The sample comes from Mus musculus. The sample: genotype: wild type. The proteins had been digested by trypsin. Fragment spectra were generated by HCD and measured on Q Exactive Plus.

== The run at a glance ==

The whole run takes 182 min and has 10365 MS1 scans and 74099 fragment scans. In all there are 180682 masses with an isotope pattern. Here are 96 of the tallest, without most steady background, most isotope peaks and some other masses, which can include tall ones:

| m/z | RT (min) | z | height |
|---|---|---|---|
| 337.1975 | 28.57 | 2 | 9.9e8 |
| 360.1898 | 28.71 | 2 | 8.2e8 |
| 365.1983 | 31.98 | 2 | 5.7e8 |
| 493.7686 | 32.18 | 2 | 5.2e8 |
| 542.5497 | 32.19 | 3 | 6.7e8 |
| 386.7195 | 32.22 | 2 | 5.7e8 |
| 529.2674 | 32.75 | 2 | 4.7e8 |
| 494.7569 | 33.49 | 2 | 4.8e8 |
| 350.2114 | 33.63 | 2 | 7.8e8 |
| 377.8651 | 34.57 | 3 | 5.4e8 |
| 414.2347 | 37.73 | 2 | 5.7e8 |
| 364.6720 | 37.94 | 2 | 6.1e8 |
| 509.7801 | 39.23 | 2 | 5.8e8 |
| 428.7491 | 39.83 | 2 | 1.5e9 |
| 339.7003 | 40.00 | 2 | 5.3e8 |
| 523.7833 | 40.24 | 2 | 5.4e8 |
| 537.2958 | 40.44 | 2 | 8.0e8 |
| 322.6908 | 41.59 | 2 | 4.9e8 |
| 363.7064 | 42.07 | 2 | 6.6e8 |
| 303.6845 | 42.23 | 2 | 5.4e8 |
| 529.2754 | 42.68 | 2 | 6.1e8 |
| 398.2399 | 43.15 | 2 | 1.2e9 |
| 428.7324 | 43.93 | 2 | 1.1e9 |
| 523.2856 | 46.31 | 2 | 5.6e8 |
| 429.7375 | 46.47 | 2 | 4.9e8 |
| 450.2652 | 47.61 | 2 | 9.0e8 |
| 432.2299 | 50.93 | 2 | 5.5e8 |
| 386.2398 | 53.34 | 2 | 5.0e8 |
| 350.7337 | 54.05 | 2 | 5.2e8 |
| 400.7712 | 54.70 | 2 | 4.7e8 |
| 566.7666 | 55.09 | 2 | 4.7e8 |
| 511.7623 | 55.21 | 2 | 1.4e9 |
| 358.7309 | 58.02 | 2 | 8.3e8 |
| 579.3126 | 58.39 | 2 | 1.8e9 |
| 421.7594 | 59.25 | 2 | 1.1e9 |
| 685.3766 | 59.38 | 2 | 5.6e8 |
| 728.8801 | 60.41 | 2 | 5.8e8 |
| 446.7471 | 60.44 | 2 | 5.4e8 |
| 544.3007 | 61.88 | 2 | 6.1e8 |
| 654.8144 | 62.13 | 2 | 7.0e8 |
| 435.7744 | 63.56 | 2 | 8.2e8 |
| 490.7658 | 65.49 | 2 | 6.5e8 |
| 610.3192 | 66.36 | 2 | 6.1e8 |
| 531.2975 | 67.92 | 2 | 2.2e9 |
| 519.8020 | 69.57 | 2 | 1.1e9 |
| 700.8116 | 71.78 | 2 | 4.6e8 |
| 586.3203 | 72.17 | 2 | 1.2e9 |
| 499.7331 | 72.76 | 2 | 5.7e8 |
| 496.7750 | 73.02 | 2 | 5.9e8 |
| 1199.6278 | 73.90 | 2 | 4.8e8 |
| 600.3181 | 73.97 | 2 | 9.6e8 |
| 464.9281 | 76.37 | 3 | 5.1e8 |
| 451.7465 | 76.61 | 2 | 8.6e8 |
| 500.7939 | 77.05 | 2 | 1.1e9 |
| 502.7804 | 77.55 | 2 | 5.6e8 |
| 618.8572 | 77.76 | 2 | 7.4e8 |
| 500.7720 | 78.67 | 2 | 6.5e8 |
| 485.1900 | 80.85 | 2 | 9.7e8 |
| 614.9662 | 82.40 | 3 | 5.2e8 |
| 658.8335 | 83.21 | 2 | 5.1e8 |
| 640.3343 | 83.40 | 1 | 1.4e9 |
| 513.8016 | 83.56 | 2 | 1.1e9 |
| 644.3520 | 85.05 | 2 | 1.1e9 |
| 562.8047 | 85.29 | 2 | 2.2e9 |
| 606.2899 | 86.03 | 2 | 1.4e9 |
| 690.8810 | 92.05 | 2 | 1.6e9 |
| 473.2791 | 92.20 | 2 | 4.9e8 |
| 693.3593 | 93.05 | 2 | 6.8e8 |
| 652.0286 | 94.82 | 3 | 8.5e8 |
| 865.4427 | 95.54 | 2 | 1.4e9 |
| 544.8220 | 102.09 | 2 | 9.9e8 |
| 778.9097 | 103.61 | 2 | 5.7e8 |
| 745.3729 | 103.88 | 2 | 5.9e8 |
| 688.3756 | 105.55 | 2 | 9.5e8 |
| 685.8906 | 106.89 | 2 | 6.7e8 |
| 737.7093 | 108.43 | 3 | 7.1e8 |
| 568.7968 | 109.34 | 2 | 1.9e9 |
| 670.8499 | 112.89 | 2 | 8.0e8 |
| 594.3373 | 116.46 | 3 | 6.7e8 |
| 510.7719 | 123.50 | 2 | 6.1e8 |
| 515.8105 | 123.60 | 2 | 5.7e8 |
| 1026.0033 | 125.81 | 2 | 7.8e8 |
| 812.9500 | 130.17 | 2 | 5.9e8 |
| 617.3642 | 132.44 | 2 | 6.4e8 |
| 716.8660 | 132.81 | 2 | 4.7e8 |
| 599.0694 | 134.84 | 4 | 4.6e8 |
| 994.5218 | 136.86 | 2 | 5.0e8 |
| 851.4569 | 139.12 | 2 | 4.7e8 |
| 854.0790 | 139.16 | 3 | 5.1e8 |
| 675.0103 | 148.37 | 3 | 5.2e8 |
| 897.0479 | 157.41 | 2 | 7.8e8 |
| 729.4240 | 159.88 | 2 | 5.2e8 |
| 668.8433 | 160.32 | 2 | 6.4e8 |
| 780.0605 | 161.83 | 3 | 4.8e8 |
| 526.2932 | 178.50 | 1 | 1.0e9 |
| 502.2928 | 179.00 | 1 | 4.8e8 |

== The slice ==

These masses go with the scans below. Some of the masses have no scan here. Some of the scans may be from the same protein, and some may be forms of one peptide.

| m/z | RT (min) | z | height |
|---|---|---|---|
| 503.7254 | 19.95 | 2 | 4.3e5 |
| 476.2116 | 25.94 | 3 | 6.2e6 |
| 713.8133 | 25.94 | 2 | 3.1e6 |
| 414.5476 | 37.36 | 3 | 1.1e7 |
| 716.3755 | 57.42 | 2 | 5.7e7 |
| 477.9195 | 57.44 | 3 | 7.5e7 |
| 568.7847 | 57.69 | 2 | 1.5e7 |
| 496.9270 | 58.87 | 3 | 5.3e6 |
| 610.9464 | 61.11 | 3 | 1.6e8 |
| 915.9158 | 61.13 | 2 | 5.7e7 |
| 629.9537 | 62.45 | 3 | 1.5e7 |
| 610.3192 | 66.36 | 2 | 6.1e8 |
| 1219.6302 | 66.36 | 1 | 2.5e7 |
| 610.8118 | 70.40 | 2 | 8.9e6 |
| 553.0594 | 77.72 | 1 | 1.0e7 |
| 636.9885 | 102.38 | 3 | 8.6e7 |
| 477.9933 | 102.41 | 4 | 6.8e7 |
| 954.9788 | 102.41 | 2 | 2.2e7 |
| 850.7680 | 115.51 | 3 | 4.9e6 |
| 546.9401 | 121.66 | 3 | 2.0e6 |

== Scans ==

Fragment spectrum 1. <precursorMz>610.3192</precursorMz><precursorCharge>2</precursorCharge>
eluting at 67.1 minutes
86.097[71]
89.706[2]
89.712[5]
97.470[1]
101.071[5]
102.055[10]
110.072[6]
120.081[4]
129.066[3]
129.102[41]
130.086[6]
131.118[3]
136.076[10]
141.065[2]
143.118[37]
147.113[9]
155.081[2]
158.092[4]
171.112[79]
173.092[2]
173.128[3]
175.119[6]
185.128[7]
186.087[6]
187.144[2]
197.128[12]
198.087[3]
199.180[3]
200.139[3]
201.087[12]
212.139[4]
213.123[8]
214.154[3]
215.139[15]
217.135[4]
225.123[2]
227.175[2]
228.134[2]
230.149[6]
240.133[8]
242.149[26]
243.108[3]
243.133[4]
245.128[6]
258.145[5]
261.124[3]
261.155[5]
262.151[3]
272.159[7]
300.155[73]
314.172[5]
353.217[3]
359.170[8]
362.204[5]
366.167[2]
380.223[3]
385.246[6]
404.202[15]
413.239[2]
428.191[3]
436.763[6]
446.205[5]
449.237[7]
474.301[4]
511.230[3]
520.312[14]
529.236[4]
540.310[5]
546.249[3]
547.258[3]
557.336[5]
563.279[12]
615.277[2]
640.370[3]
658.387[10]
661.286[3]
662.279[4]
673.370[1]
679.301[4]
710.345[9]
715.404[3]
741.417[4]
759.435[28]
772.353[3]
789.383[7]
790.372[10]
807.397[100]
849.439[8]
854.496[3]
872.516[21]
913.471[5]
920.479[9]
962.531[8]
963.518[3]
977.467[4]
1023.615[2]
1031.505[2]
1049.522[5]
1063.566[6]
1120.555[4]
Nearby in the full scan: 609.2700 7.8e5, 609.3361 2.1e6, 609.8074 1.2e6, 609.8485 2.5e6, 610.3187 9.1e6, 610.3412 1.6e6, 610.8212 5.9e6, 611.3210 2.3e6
Likeliest peptide: VAEIPFNSTNK - confident
Peak annotations:
ion	m/z
y1	147.113
y2	261.155
y3	362.204
y4	449.237
y5	563.279
y6	710.345
y7	807.397
y7 2+	404.202
y8	920.479
y9	1049.522
y10	1120.555
b2	171.112
b3	300.155
b4	413.239
y1-H2O	129.102
y1-NH3	130.086
y5-NH3	546.249
y7-H2O	789.383
y7-NH3	790.372
y9-H2O	1031.505
a2	143.118
a3	272.159
a4	385.246
internal AE-CO	173.092
internal AE	201.087
internal EI-CO	215.139
internal PF-CO	217.135
internal EI-H2O	225.123
internal EI	243.133
internal PF	245.128
internal AEI	314.172
internal PFN	359.170
internal PFNS	446.205
immonium L/I	86.097
immonium E	102.055
immonium F	120.081

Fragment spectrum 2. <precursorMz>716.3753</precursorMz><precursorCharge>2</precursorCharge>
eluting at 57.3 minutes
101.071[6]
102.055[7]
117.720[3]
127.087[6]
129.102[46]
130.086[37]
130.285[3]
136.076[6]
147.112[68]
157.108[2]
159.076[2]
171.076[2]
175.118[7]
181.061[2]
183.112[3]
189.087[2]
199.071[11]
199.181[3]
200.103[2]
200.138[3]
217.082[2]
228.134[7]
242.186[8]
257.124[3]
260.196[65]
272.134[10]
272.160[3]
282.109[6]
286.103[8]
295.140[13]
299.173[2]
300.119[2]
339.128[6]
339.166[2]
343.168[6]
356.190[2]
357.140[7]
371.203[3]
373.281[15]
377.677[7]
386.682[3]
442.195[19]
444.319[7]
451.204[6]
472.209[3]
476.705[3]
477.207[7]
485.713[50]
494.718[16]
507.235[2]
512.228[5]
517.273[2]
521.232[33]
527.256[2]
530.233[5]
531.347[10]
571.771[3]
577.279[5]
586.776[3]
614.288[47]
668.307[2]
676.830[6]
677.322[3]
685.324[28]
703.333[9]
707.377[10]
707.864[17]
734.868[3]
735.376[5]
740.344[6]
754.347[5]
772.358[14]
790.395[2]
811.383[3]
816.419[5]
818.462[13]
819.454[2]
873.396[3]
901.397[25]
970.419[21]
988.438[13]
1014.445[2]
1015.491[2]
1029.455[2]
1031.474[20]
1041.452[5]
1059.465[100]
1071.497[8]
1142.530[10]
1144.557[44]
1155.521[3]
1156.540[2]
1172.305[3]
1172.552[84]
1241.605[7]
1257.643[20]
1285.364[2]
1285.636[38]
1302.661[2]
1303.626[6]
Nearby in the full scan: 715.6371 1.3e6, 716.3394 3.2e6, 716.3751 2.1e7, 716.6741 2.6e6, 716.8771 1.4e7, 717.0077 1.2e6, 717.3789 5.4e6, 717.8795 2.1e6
Likeliest peptide: RDVAGDASESALLK - confident
Peak annotations:
ion	m/z
y1	147.112
y2	260.196
y3	373.281
y4	444.319
y5	531.347
y8	818.462
b2	272.134
b3	371.203
b6	614.288
b7	685.324
b7 2+	343.168
b8	772.358
b8 2+	386.682
b9	901.397
b9 2+	451.204
b10	988.438
b10 2+	494.718
b11	1059.465
b11 2+	530.233
b12	1172.552
b12 2+	586.776
b13	1285.636
y1-H2O	129.102
y1-NH3	130.086
y2-H2O	242.186
y13-H2O	1257.643
b7-NH3	668.307
b8-H2O	754.347
b8-H2O 2+	377.677
b9-H2O 2+	442.195
b10-H2O	970.419
b10-H2O 2+	485.713
b11-H2O	1041.452
b11-H2O 2+	521.232
b12-NH3	1155.521
a11	1031.474
a12	1144.557
precursor-H2O 2+	707.377
precursor-NH3 2+	707.864
internal AS	159.076
internal SE-CO	189.087
internal SE-H2O	199.071
internal SE	217.082
internal VAG	228.134
internal SAL	272.160
immonium E	102.055

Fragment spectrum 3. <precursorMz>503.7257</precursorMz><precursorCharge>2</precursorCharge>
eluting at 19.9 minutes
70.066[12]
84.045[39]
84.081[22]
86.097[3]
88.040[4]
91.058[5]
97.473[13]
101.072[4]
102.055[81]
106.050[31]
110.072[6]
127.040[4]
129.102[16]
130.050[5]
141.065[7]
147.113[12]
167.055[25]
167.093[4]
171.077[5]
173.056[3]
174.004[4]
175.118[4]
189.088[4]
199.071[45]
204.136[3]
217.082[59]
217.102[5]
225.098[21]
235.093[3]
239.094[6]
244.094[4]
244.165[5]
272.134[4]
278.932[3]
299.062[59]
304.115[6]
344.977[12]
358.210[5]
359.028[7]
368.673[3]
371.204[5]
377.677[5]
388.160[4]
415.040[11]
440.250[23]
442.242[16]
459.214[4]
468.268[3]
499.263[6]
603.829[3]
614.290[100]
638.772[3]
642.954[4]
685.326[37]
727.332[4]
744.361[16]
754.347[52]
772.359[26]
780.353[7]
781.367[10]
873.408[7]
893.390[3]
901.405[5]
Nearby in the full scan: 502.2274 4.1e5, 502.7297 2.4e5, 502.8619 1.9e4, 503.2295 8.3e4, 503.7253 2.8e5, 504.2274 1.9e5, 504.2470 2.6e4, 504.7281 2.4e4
Compared with scan 2, this peptide measures about 425.30 Da lighter. The peaks in common include scan 2's b2, b3, b6, b7, b8 and b9. Moved by the same mass: that scan's y5 to 106.050 (y1 here).
Likeliest peptide: RDVAGDASES - confident
Peak annotations:
ion	m/z
y1	106.050
y2	235.093
b2	272.134
b3	371.204
b4	442.242
b5	499.263
b6	614.290
b7	685.326
b8	772.359
b9	901.405
y1-H2O	88.040
y2-H2O	217.082
y3-H2O	304.115
b8-H2O	754.347
b8-H2O 2+	377.677
a8	744.361
a9	873.408
internal AGD	244.094
immonium E-H2O	84.045
immonium E	102.055

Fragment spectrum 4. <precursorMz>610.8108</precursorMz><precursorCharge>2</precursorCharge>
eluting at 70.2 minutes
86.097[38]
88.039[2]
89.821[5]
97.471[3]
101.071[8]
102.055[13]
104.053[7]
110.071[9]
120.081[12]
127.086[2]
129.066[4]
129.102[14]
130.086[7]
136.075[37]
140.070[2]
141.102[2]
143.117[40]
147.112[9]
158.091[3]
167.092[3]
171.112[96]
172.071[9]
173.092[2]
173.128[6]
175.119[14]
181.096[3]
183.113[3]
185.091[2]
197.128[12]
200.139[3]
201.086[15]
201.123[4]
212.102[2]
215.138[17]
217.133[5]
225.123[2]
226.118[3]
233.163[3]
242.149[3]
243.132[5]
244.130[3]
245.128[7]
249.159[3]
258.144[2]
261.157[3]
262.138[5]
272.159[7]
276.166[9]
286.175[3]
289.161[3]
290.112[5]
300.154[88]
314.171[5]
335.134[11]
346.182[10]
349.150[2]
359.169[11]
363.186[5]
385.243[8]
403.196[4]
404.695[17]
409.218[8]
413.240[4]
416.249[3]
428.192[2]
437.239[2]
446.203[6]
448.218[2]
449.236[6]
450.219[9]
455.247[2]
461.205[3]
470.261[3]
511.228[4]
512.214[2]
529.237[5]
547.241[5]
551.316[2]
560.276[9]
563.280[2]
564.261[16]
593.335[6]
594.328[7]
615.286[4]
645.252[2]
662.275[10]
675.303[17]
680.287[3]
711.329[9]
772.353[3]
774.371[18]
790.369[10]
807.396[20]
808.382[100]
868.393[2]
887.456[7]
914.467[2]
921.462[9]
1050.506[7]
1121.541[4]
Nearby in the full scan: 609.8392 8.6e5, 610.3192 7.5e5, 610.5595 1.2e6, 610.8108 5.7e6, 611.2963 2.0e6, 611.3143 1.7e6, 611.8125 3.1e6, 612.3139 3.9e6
Against scan 1, the neutral mass is about 0.98 Da heavier. Recurring here: that scan's b2, b3, b4 and y1. Shifted by that mass: that scan's y2 to 262.138, y3 to 363.186, y4 to 450.219, y5 to 564.261, y6 to 711.329.
Likeliest peptide: VAEIPFNSTN(+0.98)K - confident
Peak annotations:
ion	m/z
y1	147.112
y2	262.138
y3	363.186
y4	450.219
y5	564.261
y6	711.329
y7	808.382
y7 2+	404.695
y8	921.462
y9	1050.506
y10	1121.541
b2	171.112
b3	300.154
b4	413.240
y1-H2O	129.102
y1-NH3	130.086
y2-H2O	244.130
y7-H2O	790.369
a2	143.117
a3	272.159
a4	385.243
internal AE-CO	173.092
internal AE	201.086
internal EI-CO	215.138
internal PF-CO	217.133
internal EI-H2O	225.123
internal EI	243.132
internal PF	245.128
internal AEI	314.171
internal FNS	349.150
internal PFN	359.169
internal PFNS	446.203
internal PFNSTN(+0.98)	662.275
immonium L/I	86.097
immonium E	102.055
immonium F	120.081

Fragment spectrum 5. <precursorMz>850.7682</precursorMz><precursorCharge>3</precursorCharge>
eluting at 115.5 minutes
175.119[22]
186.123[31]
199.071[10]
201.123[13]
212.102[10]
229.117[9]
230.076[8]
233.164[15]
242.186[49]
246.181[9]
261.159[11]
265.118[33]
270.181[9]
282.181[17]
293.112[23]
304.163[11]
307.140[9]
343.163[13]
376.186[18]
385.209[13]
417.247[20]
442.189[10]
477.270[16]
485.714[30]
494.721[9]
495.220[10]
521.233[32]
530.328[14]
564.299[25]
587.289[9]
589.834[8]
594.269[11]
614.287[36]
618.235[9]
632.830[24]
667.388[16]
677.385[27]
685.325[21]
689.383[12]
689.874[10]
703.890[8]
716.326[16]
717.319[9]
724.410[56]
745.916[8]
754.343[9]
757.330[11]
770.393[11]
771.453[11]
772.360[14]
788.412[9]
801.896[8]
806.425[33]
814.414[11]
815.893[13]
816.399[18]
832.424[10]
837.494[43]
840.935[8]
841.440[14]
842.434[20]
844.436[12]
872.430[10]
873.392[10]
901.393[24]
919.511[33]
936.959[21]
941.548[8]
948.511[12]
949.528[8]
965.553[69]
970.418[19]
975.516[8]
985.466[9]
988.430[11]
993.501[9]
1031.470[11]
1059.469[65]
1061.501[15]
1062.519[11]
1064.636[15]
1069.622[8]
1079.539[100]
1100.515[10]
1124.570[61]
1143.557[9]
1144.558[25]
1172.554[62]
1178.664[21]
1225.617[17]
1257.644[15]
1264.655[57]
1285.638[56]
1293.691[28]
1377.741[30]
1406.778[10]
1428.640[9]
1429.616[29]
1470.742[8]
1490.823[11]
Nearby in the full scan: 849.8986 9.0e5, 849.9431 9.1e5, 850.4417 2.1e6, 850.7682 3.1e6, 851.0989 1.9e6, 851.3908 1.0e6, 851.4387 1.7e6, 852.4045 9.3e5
Against scan 2, this peptide measures about 1118.55 Da heavier. The peaks in common include that scan's b7 2+, b8, b9, b10, b10 2+, b11, b12 and b13.
Likeliest peptide: RDVAGDASESALLK(+58.01)C(+57.02)IELSSGSVK - leaning
Peak annotations:
ion	m/z
y2	246.181
y5	477.270
y6	564.299
y7	677.385
y8	806.425
y9	919.511
y10	1079.539
y12 2+	689.874
b6	614.287
b7	685.325
b7 2+	343.163
b8	772.360
b9	901.393
b10	988.430
b10 2+	494.721
b11	1059.469
b12	1172.554
b13	1285.638
b15 2+	816.399
y8-H2O	788.412
y10-NH3	1062.519
b8-H2O	754.343
b10-H2O	970.418
b10-H2O 2+	485.714
b11-H2O 2+	521.233
b18-NH3 2+	985.466
b21-H2O 2+	1100.515
a11	1031.470
a12	1144.558
a13	1257.644
b10 2+ M+1	495.220

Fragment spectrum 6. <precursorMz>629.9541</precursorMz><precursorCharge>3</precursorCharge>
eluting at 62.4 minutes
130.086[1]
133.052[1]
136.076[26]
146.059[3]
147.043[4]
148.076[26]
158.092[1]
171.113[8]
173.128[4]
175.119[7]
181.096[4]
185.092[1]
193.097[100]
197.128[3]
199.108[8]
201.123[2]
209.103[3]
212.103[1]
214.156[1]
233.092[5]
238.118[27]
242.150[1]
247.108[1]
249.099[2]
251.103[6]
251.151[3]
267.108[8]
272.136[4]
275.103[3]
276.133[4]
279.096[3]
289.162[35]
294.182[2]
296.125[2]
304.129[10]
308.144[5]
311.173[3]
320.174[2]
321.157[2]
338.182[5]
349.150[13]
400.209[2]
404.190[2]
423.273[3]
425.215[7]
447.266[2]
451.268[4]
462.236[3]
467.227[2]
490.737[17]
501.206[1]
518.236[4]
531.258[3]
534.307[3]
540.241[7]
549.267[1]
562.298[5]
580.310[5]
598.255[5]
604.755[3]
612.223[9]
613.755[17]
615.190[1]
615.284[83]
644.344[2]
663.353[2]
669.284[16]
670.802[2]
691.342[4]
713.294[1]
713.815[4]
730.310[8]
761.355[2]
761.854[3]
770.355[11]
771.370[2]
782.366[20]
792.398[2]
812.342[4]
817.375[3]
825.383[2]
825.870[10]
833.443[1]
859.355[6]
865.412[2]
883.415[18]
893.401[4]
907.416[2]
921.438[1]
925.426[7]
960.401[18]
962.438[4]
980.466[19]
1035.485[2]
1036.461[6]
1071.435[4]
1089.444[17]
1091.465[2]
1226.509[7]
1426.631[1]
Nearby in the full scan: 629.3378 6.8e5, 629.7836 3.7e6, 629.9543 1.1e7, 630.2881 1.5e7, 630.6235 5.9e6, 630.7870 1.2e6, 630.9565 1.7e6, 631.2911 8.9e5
Likeliest peptide: (+57.02)-YQLSIHETEDPNDNR - leaning
Peak annotations:
ion	m/z
y1	175.119
y2	289.162
y3	404.190
y4	518.236
y5	615.284
y5 2+	308.144
y6	730.310
y7	859.355
y8	960.401
y9	1089.444
y10	1226.509
y10 2+	613.755
y12	1426.631
y12 2+	713.815
y13 2+	770.355
b2	349.150
b3	462.236
b4	549.267
b6 2+	400.209
y1-NH3	158.092
y2-NH3	272.136
y4-NH3	501.206
y5-NH3	598.255
y9-H2O	1071.435
y10-H2O 2+	604.755
y13-H2O 2+	761.355
y14-H2O 2+	825.383
y14-NH3 2+	825.870
b4-H2O	531.258
b5-H2O	644.344
a1	193.097
a2	321.157
internal LS-CO	173.128
internal LS	201.123
internal PN	212.103
internal QL-CO	214.156
internal QL	242.150
internal HE-H2O	249.099
internal IH	251.151
internal HE	267.108
internal SIH-H2O	320.174
internal SIH	338.182
internal LSIH	451.268
internal SIHE	467.227
immonium Y	136.076
y13-H2O 2+ M+1	761.854

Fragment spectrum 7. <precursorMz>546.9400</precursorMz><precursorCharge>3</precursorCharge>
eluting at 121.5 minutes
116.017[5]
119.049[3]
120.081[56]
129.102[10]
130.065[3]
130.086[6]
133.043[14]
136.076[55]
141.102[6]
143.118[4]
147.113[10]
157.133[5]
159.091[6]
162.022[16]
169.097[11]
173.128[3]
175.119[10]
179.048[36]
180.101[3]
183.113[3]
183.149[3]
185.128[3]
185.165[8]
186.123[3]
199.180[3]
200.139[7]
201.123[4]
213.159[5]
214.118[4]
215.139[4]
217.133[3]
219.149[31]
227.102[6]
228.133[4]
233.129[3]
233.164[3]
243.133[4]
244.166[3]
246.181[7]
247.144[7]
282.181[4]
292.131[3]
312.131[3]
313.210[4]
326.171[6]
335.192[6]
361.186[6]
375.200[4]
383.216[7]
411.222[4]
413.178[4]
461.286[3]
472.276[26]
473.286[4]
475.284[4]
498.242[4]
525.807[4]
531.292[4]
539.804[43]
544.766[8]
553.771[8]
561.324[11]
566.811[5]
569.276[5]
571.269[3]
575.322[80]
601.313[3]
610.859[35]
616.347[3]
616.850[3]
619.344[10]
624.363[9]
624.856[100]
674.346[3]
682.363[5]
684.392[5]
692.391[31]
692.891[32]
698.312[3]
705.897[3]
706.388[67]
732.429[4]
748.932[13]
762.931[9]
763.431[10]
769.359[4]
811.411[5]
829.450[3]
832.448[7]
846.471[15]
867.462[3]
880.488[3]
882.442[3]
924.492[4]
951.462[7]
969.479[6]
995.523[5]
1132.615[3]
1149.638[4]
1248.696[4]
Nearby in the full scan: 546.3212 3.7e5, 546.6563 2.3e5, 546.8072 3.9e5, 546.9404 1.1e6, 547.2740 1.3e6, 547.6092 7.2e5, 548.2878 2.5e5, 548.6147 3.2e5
Likeliest peptide: SSHTWVALSHIAGLC(+57.02) - fairly confident
Peak annotations:
ion	m/z
y1	179.048
y2	292.131
b3	312.131
b4	413.178
b6	698.312
b7	769.359
b8	882.442
b9	969.479
b10 2+	553.771
b13 2+	674.346
b9-H2O	951.462
b10-H2O 2+	544.766
b11-H2O 2+	601.313
immonium C(cam)	133.043
immonium W	159.091

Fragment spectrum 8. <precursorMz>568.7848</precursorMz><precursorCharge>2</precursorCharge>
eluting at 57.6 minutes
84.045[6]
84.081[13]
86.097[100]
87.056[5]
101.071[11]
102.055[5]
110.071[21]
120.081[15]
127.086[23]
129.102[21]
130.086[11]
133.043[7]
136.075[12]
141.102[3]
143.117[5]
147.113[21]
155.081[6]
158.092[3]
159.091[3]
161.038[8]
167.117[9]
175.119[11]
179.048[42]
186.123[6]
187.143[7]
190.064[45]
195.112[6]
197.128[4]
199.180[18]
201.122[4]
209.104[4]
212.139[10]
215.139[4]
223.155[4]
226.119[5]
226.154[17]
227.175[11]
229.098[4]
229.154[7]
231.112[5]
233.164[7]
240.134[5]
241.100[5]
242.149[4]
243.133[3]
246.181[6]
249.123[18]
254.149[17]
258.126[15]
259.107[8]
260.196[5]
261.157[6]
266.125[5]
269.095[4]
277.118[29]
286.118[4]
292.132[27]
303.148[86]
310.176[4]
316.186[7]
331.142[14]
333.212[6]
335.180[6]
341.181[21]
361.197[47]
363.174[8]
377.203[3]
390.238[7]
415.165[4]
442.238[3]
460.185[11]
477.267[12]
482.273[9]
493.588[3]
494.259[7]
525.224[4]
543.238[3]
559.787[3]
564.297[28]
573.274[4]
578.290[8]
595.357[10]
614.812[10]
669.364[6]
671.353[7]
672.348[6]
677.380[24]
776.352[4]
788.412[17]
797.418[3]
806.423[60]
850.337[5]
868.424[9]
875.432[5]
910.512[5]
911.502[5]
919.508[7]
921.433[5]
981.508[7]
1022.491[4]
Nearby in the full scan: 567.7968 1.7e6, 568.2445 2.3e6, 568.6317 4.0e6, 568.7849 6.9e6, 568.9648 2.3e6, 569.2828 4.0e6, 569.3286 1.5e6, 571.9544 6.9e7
Likeliest peptide: (+57.02)-C(+57.02)IELSSGSVK - leaning
Peak annotations:
ion	m/z
y1	147.113
y2	246.181
y3	333.212
y4	390.238
y5	477.267
y6	564.297
y7	677.380
y8	806.423
y9	919.508
b2	331.142
b3	460.185
b4	573.274
y1-H2O	129.102
y1-NH3	130.086
y2-NH3	229.154
y3-NH3	316.186
y8-H2O	788.412
a1	190.064
a2	303.148
immonium E-H2O	84.045
immonium K-NH3	84.081
immonium L/I	86.097
immonium E	102.055
immonium C(cam)	133.043

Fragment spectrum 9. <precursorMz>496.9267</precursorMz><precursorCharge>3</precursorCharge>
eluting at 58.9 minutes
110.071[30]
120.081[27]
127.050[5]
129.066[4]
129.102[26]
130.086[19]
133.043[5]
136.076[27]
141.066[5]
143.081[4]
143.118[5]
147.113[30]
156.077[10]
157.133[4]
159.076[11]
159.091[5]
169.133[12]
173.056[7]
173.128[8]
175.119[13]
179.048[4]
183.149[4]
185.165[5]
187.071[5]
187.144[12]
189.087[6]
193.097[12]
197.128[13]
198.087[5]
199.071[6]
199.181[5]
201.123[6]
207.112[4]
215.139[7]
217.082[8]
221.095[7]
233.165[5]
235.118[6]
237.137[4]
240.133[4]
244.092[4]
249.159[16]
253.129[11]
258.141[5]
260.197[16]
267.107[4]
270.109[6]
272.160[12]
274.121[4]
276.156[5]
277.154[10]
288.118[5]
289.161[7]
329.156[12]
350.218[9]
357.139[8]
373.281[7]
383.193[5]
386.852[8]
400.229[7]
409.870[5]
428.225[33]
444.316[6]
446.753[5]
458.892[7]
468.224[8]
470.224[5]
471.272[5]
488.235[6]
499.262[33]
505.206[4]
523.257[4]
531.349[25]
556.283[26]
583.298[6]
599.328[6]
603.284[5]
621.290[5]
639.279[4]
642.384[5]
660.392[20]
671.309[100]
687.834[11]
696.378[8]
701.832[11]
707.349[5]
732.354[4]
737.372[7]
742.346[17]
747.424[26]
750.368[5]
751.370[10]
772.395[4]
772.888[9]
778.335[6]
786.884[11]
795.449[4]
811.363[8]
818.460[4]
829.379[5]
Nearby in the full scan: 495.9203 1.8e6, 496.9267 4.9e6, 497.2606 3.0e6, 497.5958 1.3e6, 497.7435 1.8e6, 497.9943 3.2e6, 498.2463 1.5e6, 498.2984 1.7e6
Against scan 2, the neutral mass is about 57.02 Da heavier. Recurring here: that scan's y1, y2, y3, y4, y5 and y8. Shifted by that mass: scan 2's b2 to 329.156, b3 to 428.225, b6 to 671.309, b7 to 742.346, b8 to 829.379.
Likeliest peptide: (+57.02)-RDVAGDASESALLK - leaning
Peak annotations:
ion	m/z
y1	147.113
y2	260.197
y3	373.281
y3 2+	187.144
y4	444.316
y5	531.349
y6	660.392
y7	747.424
y8	818.460
b2	329.156
b3	428.225
b4	499.262
b5	556.283
b6	671.309
b7	742.346
b8	829.379
y1-H2O	129.102
y1-NH3	130.086
y6-H2O	642.384
b2-H2O 2+	156.077
b8-H2O	811.363
a3	400.229
internal AG	129.066
internal AS-H2O	141.066
internal AS	159.076
internal GD	173.056
internal DA	187.071
internal SE-CO	189.087
internal SE-H2O	199.071
internal SE	217.082
internal AGD	244.092
internal ASE-H2O	270.109
internal SAL	272.160
internal ASE	288.118

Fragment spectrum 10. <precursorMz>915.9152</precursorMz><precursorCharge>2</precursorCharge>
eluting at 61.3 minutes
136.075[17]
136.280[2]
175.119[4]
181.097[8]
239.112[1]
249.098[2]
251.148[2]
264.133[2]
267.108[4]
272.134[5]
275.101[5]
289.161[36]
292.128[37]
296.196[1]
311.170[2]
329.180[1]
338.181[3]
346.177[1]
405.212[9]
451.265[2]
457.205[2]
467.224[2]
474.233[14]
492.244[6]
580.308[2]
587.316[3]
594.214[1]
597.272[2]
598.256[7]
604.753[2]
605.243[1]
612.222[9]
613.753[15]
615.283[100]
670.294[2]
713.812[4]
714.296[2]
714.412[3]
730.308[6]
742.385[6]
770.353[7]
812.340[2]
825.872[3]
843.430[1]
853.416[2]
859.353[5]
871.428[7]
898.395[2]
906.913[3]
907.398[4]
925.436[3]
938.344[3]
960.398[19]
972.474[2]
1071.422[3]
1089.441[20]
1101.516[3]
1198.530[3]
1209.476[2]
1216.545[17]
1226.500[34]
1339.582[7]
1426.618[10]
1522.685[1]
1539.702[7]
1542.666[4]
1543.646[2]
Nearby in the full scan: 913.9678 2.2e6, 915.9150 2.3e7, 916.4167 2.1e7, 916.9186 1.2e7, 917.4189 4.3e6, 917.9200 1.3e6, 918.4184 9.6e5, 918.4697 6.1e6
Likeliest peptide: YQLSIHETEDPNDNR - confident
Peak annotations:
ion	m/z
y1	175.119
y2	289.161
y5	615.283
y6	730.308
y7	859.353
y8	960.398
y9	1089.441
y10	1226.500
y10 2+	613.753
y11	1339.582
y11 2+	670.294
y12	1426.618
y12 2+	713.812
y13	1539.702
y13 2+	770.353
b2	292.128
b3	405.212
b4	492.244
b6	742.385
b7	871.428
b8	972.474
b9	1101.516
b10	1216.545
b13	1542.666
y2-NH3	272.134
y5-H2O	597.272
y5-NH3	598.256
y9-H2O	1071.422
y10-NH3	1209.476
y10-H2O 2+	604.753
y10-NH3 2+	605.243
y13-NH3	1522.685
y14-NH3 2+	825.872
b2-NH3	275.101
b4-H2O	474.233
b5-H2O	587.316
b7-H2O	853.416
b10-H2O	1198.530
a2	264.133
a7	843.430
precursor-H2O 2+	906.913
precursor-NH3 2+	907.398
internal HE-CO	239.112
internal HE-H2O	249.098
internal IH	251.148
internal HE	267.108
internal QLS-H2O	311.170
internal QLS	329.180
internal SIH	338.181
internal LSIH	451.265
internal SIHE	467.224
immonium Y	136.075

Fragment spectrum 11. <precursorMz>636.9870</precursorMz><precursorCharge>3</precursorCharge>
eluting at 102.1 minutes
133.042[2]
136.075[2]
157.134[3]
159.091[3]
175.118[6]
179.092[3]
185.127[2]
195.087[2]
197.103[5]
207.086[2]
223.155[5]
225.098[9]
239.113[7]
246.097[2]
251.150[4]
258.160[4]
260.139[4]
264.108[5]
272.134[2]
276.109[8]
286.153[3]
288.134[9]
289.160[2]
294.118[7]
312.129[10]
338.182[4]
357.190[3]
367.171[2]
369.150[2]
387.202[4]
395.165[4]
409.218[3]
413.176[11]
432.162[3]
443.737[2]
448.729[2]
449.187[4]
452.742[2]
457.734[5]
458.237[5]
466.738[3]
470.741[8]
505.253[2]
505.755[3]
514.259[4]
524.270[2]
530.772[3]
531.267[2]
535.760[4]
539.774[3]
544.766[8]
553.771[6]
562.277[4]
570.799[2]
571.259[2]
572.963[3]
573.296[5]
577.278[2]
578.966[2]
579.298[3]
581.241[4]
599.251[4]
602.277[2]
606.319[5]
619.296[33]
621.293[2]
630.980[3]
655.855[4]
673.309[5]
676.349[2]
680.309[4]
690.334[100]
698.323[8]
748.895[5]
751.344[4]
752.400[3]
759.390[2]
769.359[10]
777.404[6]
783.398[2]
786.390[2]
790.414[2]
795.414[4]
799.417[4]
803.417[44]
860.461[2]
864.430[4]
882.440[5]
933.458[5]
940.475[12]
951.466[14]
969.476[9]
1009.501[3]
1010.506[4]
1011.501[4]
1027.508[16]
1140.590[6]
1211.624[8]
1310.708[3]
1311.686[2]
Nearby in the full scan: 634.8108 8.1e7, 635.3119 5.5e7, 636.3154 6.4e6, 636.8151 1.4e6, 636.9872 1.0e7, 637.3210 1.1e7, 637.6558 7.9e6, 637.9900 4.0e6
Relative to scan 7, this peptide measures about 270.14 Da heavier. Recurring here: that scan's b3, b4, b6, b7, b8, b9 and b10 2+. Shifted by that mass: scan 7's y1 to 449.187 (y3 here), y2 to 562.277 (y4 here).
Likeliest peptide: SSHTWVALSHIAGLC(+57.02)NR - confident
Peak annotations:
ion	m/z
y1	175.118
y2	289.160
y3	449.187
y3 2+	225.098
y4	562.277
y5	619.296
y6	690.334
y7	803.417
y8	940.475
y8 2+	470.741
y9	1027.508
y9 2+	514.259
y10	1140.590
y10 2+	570.799
y11	1211.624
y11 2+	606.319
y12	1310.708
y12 2+	655.855
y13 2+	748.895
y14 2+	799.417
y15 3+	578.966
b3	312.129
b4	413.176
b5	599.251
b6	698.323
b7	769.359
b8	882.440
b9	969.476
b10 2+	553.771
y2-NH3	272.134
y3-NH3	432.162
y5-NH3	602.277
y6-NH3	673.309
y7-NH3	786.390
y9-H2O	1009.501
y9-H2O 2+	505.253
y14-H2O 2+	790.414
b3-H2O	294.118
b4-H2O	395.165
b5-H2O	581.241
b6-H2O	680.309
b7-H2O	751.344
b8-H2O	864.430
b9-H2O	951.466
b10-H2O 2+	544.766
a5	571.259
precursor-H2O 3+	630.980
internal AL-CO	157.134
internal AL	185.127
internal HI-CO	223.155
internal HT	239.113
internal HI	251.150
internal WV-CO	258.160
internal TW-CO	260.139
internal WV	286.153
internal TW	288.134
internal LSH	338.182
internal WVA	357.190
internal TWV	387.202
internal ALSH	409.218
internal TWVA	458.237
immonium C(cam)	133.042
immonium W	159.091
y15 3+ M+1	579.298

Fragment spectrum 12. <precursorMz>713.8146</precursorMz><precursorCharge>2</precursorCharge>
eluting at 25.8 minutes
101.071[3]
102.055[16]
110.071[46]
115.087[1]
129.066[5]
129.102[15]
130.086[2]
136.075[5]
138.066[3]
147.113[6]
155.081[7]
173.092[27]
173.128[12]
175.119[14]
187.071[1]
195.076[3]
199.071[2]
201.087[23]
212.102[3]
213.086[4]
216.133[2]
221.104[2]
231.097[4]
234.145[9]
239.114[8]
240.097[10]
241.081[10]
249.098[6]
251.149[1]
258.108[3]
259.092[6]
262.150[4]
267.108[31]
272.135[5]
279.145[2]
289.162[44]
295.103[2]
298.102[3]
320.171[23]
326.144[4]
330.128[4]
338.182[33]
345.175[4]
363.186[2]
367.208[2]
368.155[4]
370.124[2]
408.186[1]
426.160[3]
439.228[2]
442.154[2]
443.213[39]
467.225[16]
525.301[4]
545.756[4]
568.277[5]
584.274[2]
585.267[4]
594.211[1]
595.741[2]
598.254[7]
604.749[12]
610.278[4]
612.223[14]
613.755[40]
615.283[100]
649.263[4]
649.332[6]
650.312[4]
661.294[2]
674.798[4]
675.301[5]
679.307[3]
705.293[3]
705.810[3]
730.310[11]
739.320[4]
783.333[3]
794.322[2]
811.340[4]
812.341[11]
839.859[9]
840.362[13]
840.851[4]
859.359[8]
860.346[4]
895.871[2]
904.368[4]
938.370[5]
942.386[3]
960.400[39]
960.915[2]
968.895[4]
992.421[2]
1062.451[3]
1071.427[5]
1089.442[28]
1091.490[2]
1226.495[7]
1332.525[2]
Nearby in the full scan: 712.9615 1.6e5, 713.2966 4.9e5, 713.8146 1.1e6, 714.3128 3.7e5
Against scan 10, the neutral mass is about 404.20 Da lighter. Recurring here: that scan's y2, y5, y6, y7, y8, y9, y10 and y10 2+. Shifted by that mass: that scan's b6 to 338.182 (b3 here), b7 to 467.225 (b4 here), b8 to 568.277 (b5 here), b10 to 812.341 (b7 here).
Likeliest peptide: SIHETEDPNDNR - confident
Peak annotations:
ion	m/z
y1	175.119
y2	289.162
y5	615.283
y6	730.310
y7	859.359
y8	960.400
y9	1089.442
y10	1226.495
y10 2+	613.755
b3	338.182
b4	467.225
b5	568.277
b7	812.341
y2-NH3	272.135
y5-NH3	598.254
y8-H2O	942.386
y9-H2O	1071.427
y10-H2O 2+	604.749
y11-H2O 2+	661.294
b3-H2O	320.171
b6-H2O	679.307
a2	173.128
a4	439.228
precursor-NH3 2+	705.293
internal PN	212.102
internal DP	213.086
internal ET	231.097
internal HE-CO	239.114
internal HE-H2O	249.098
internal IH	251.149
internal HE	267.108
internal HET	368.155
internal DPND	442.154
immonium E	102.055
immonium H	110.071

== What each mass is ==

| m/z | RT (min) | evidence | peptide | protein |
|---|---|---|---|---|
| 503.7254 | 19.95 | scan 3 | RDVAGDASES | Atp1a3 |
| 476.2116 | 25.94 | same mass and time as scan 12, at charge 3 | SIHETEDPNDNR | Atp1a3 |
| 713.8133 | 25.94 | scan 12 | SIHETEDPNDNR | Atp1a3 |
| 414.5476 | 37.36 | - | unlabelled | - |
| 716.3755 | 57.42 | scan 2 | RDVAGDASESALLK | Atp1a3 |
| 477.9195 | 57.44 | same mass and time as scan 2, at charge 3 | RDVAGDASESALLK | Atp1a3 |
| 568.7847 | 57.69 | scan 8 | (+57.02)-C(+57.02)IELSSGSVK (uncertain) | Atp1a3, if the peptide is right |
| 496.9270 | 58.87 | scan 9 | (+57.02)-RDVAGDASESALLK (uncertain) | Atp1a3, if the peptide is right |
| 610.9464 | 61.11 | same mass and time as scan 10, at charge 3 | YQLSIHETEDPNDNR | Atp1a3 |
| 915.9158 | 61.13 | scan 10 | YQLSIHETEDPNDNR | Atp1a3 |
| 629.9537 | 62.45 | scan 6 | (+57.02)-YQLSIHETEDPNDNR (uncertain) | Atp1a3, if the peptide is right |
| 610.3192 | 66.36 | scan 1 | VAEIPFNSTNK | Atp1a3 (or a close relative) |
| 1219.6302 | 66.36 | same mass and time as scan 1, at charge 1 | VAEIPFNSTNK | Atp1a3 (or a close relative) |
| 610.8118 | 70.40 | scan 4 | VAEIPFNSTN(+0.98)K | Atp1a3 (or a close relative) |
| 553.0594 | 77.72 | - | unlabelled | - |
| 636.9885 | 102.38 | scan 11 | SSHTWVALSHIAGLC(+57.02)NR | Atp1a3 |
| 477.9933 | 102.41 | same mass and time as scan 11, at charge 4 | SSHTWVALSHIAGLC(+57.02)NR | Atp1a3 |
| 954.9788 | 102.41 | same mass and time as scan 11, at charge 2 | SSHTWVALSHIAGLC(+57.02)NR | Atp1a3 |
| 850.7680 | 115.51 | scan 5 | RDVAGDASESALLK(+58.01)C(+57.02)IELSSGSVK (uncertain) | Atp1a3, if the peptide is right |
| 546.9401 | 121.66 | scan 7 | SSHTWVALSHIAGLC(+57.02) | Atp1a3 |

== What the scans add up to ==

- Scans 1, 2, 3, 4, 7, 10, 11 and 12: 7 peptides of Sodium/potassium-transporting ATPase subunit alpha-3 (Atp1a3, Q6PIC6). These scans cover residues 404-420, 435-448 and 467-492 of its 1013 residues. 1 of the peptides could also come from a close relative. Scans 5, 6, 8 and 9 may belong here too.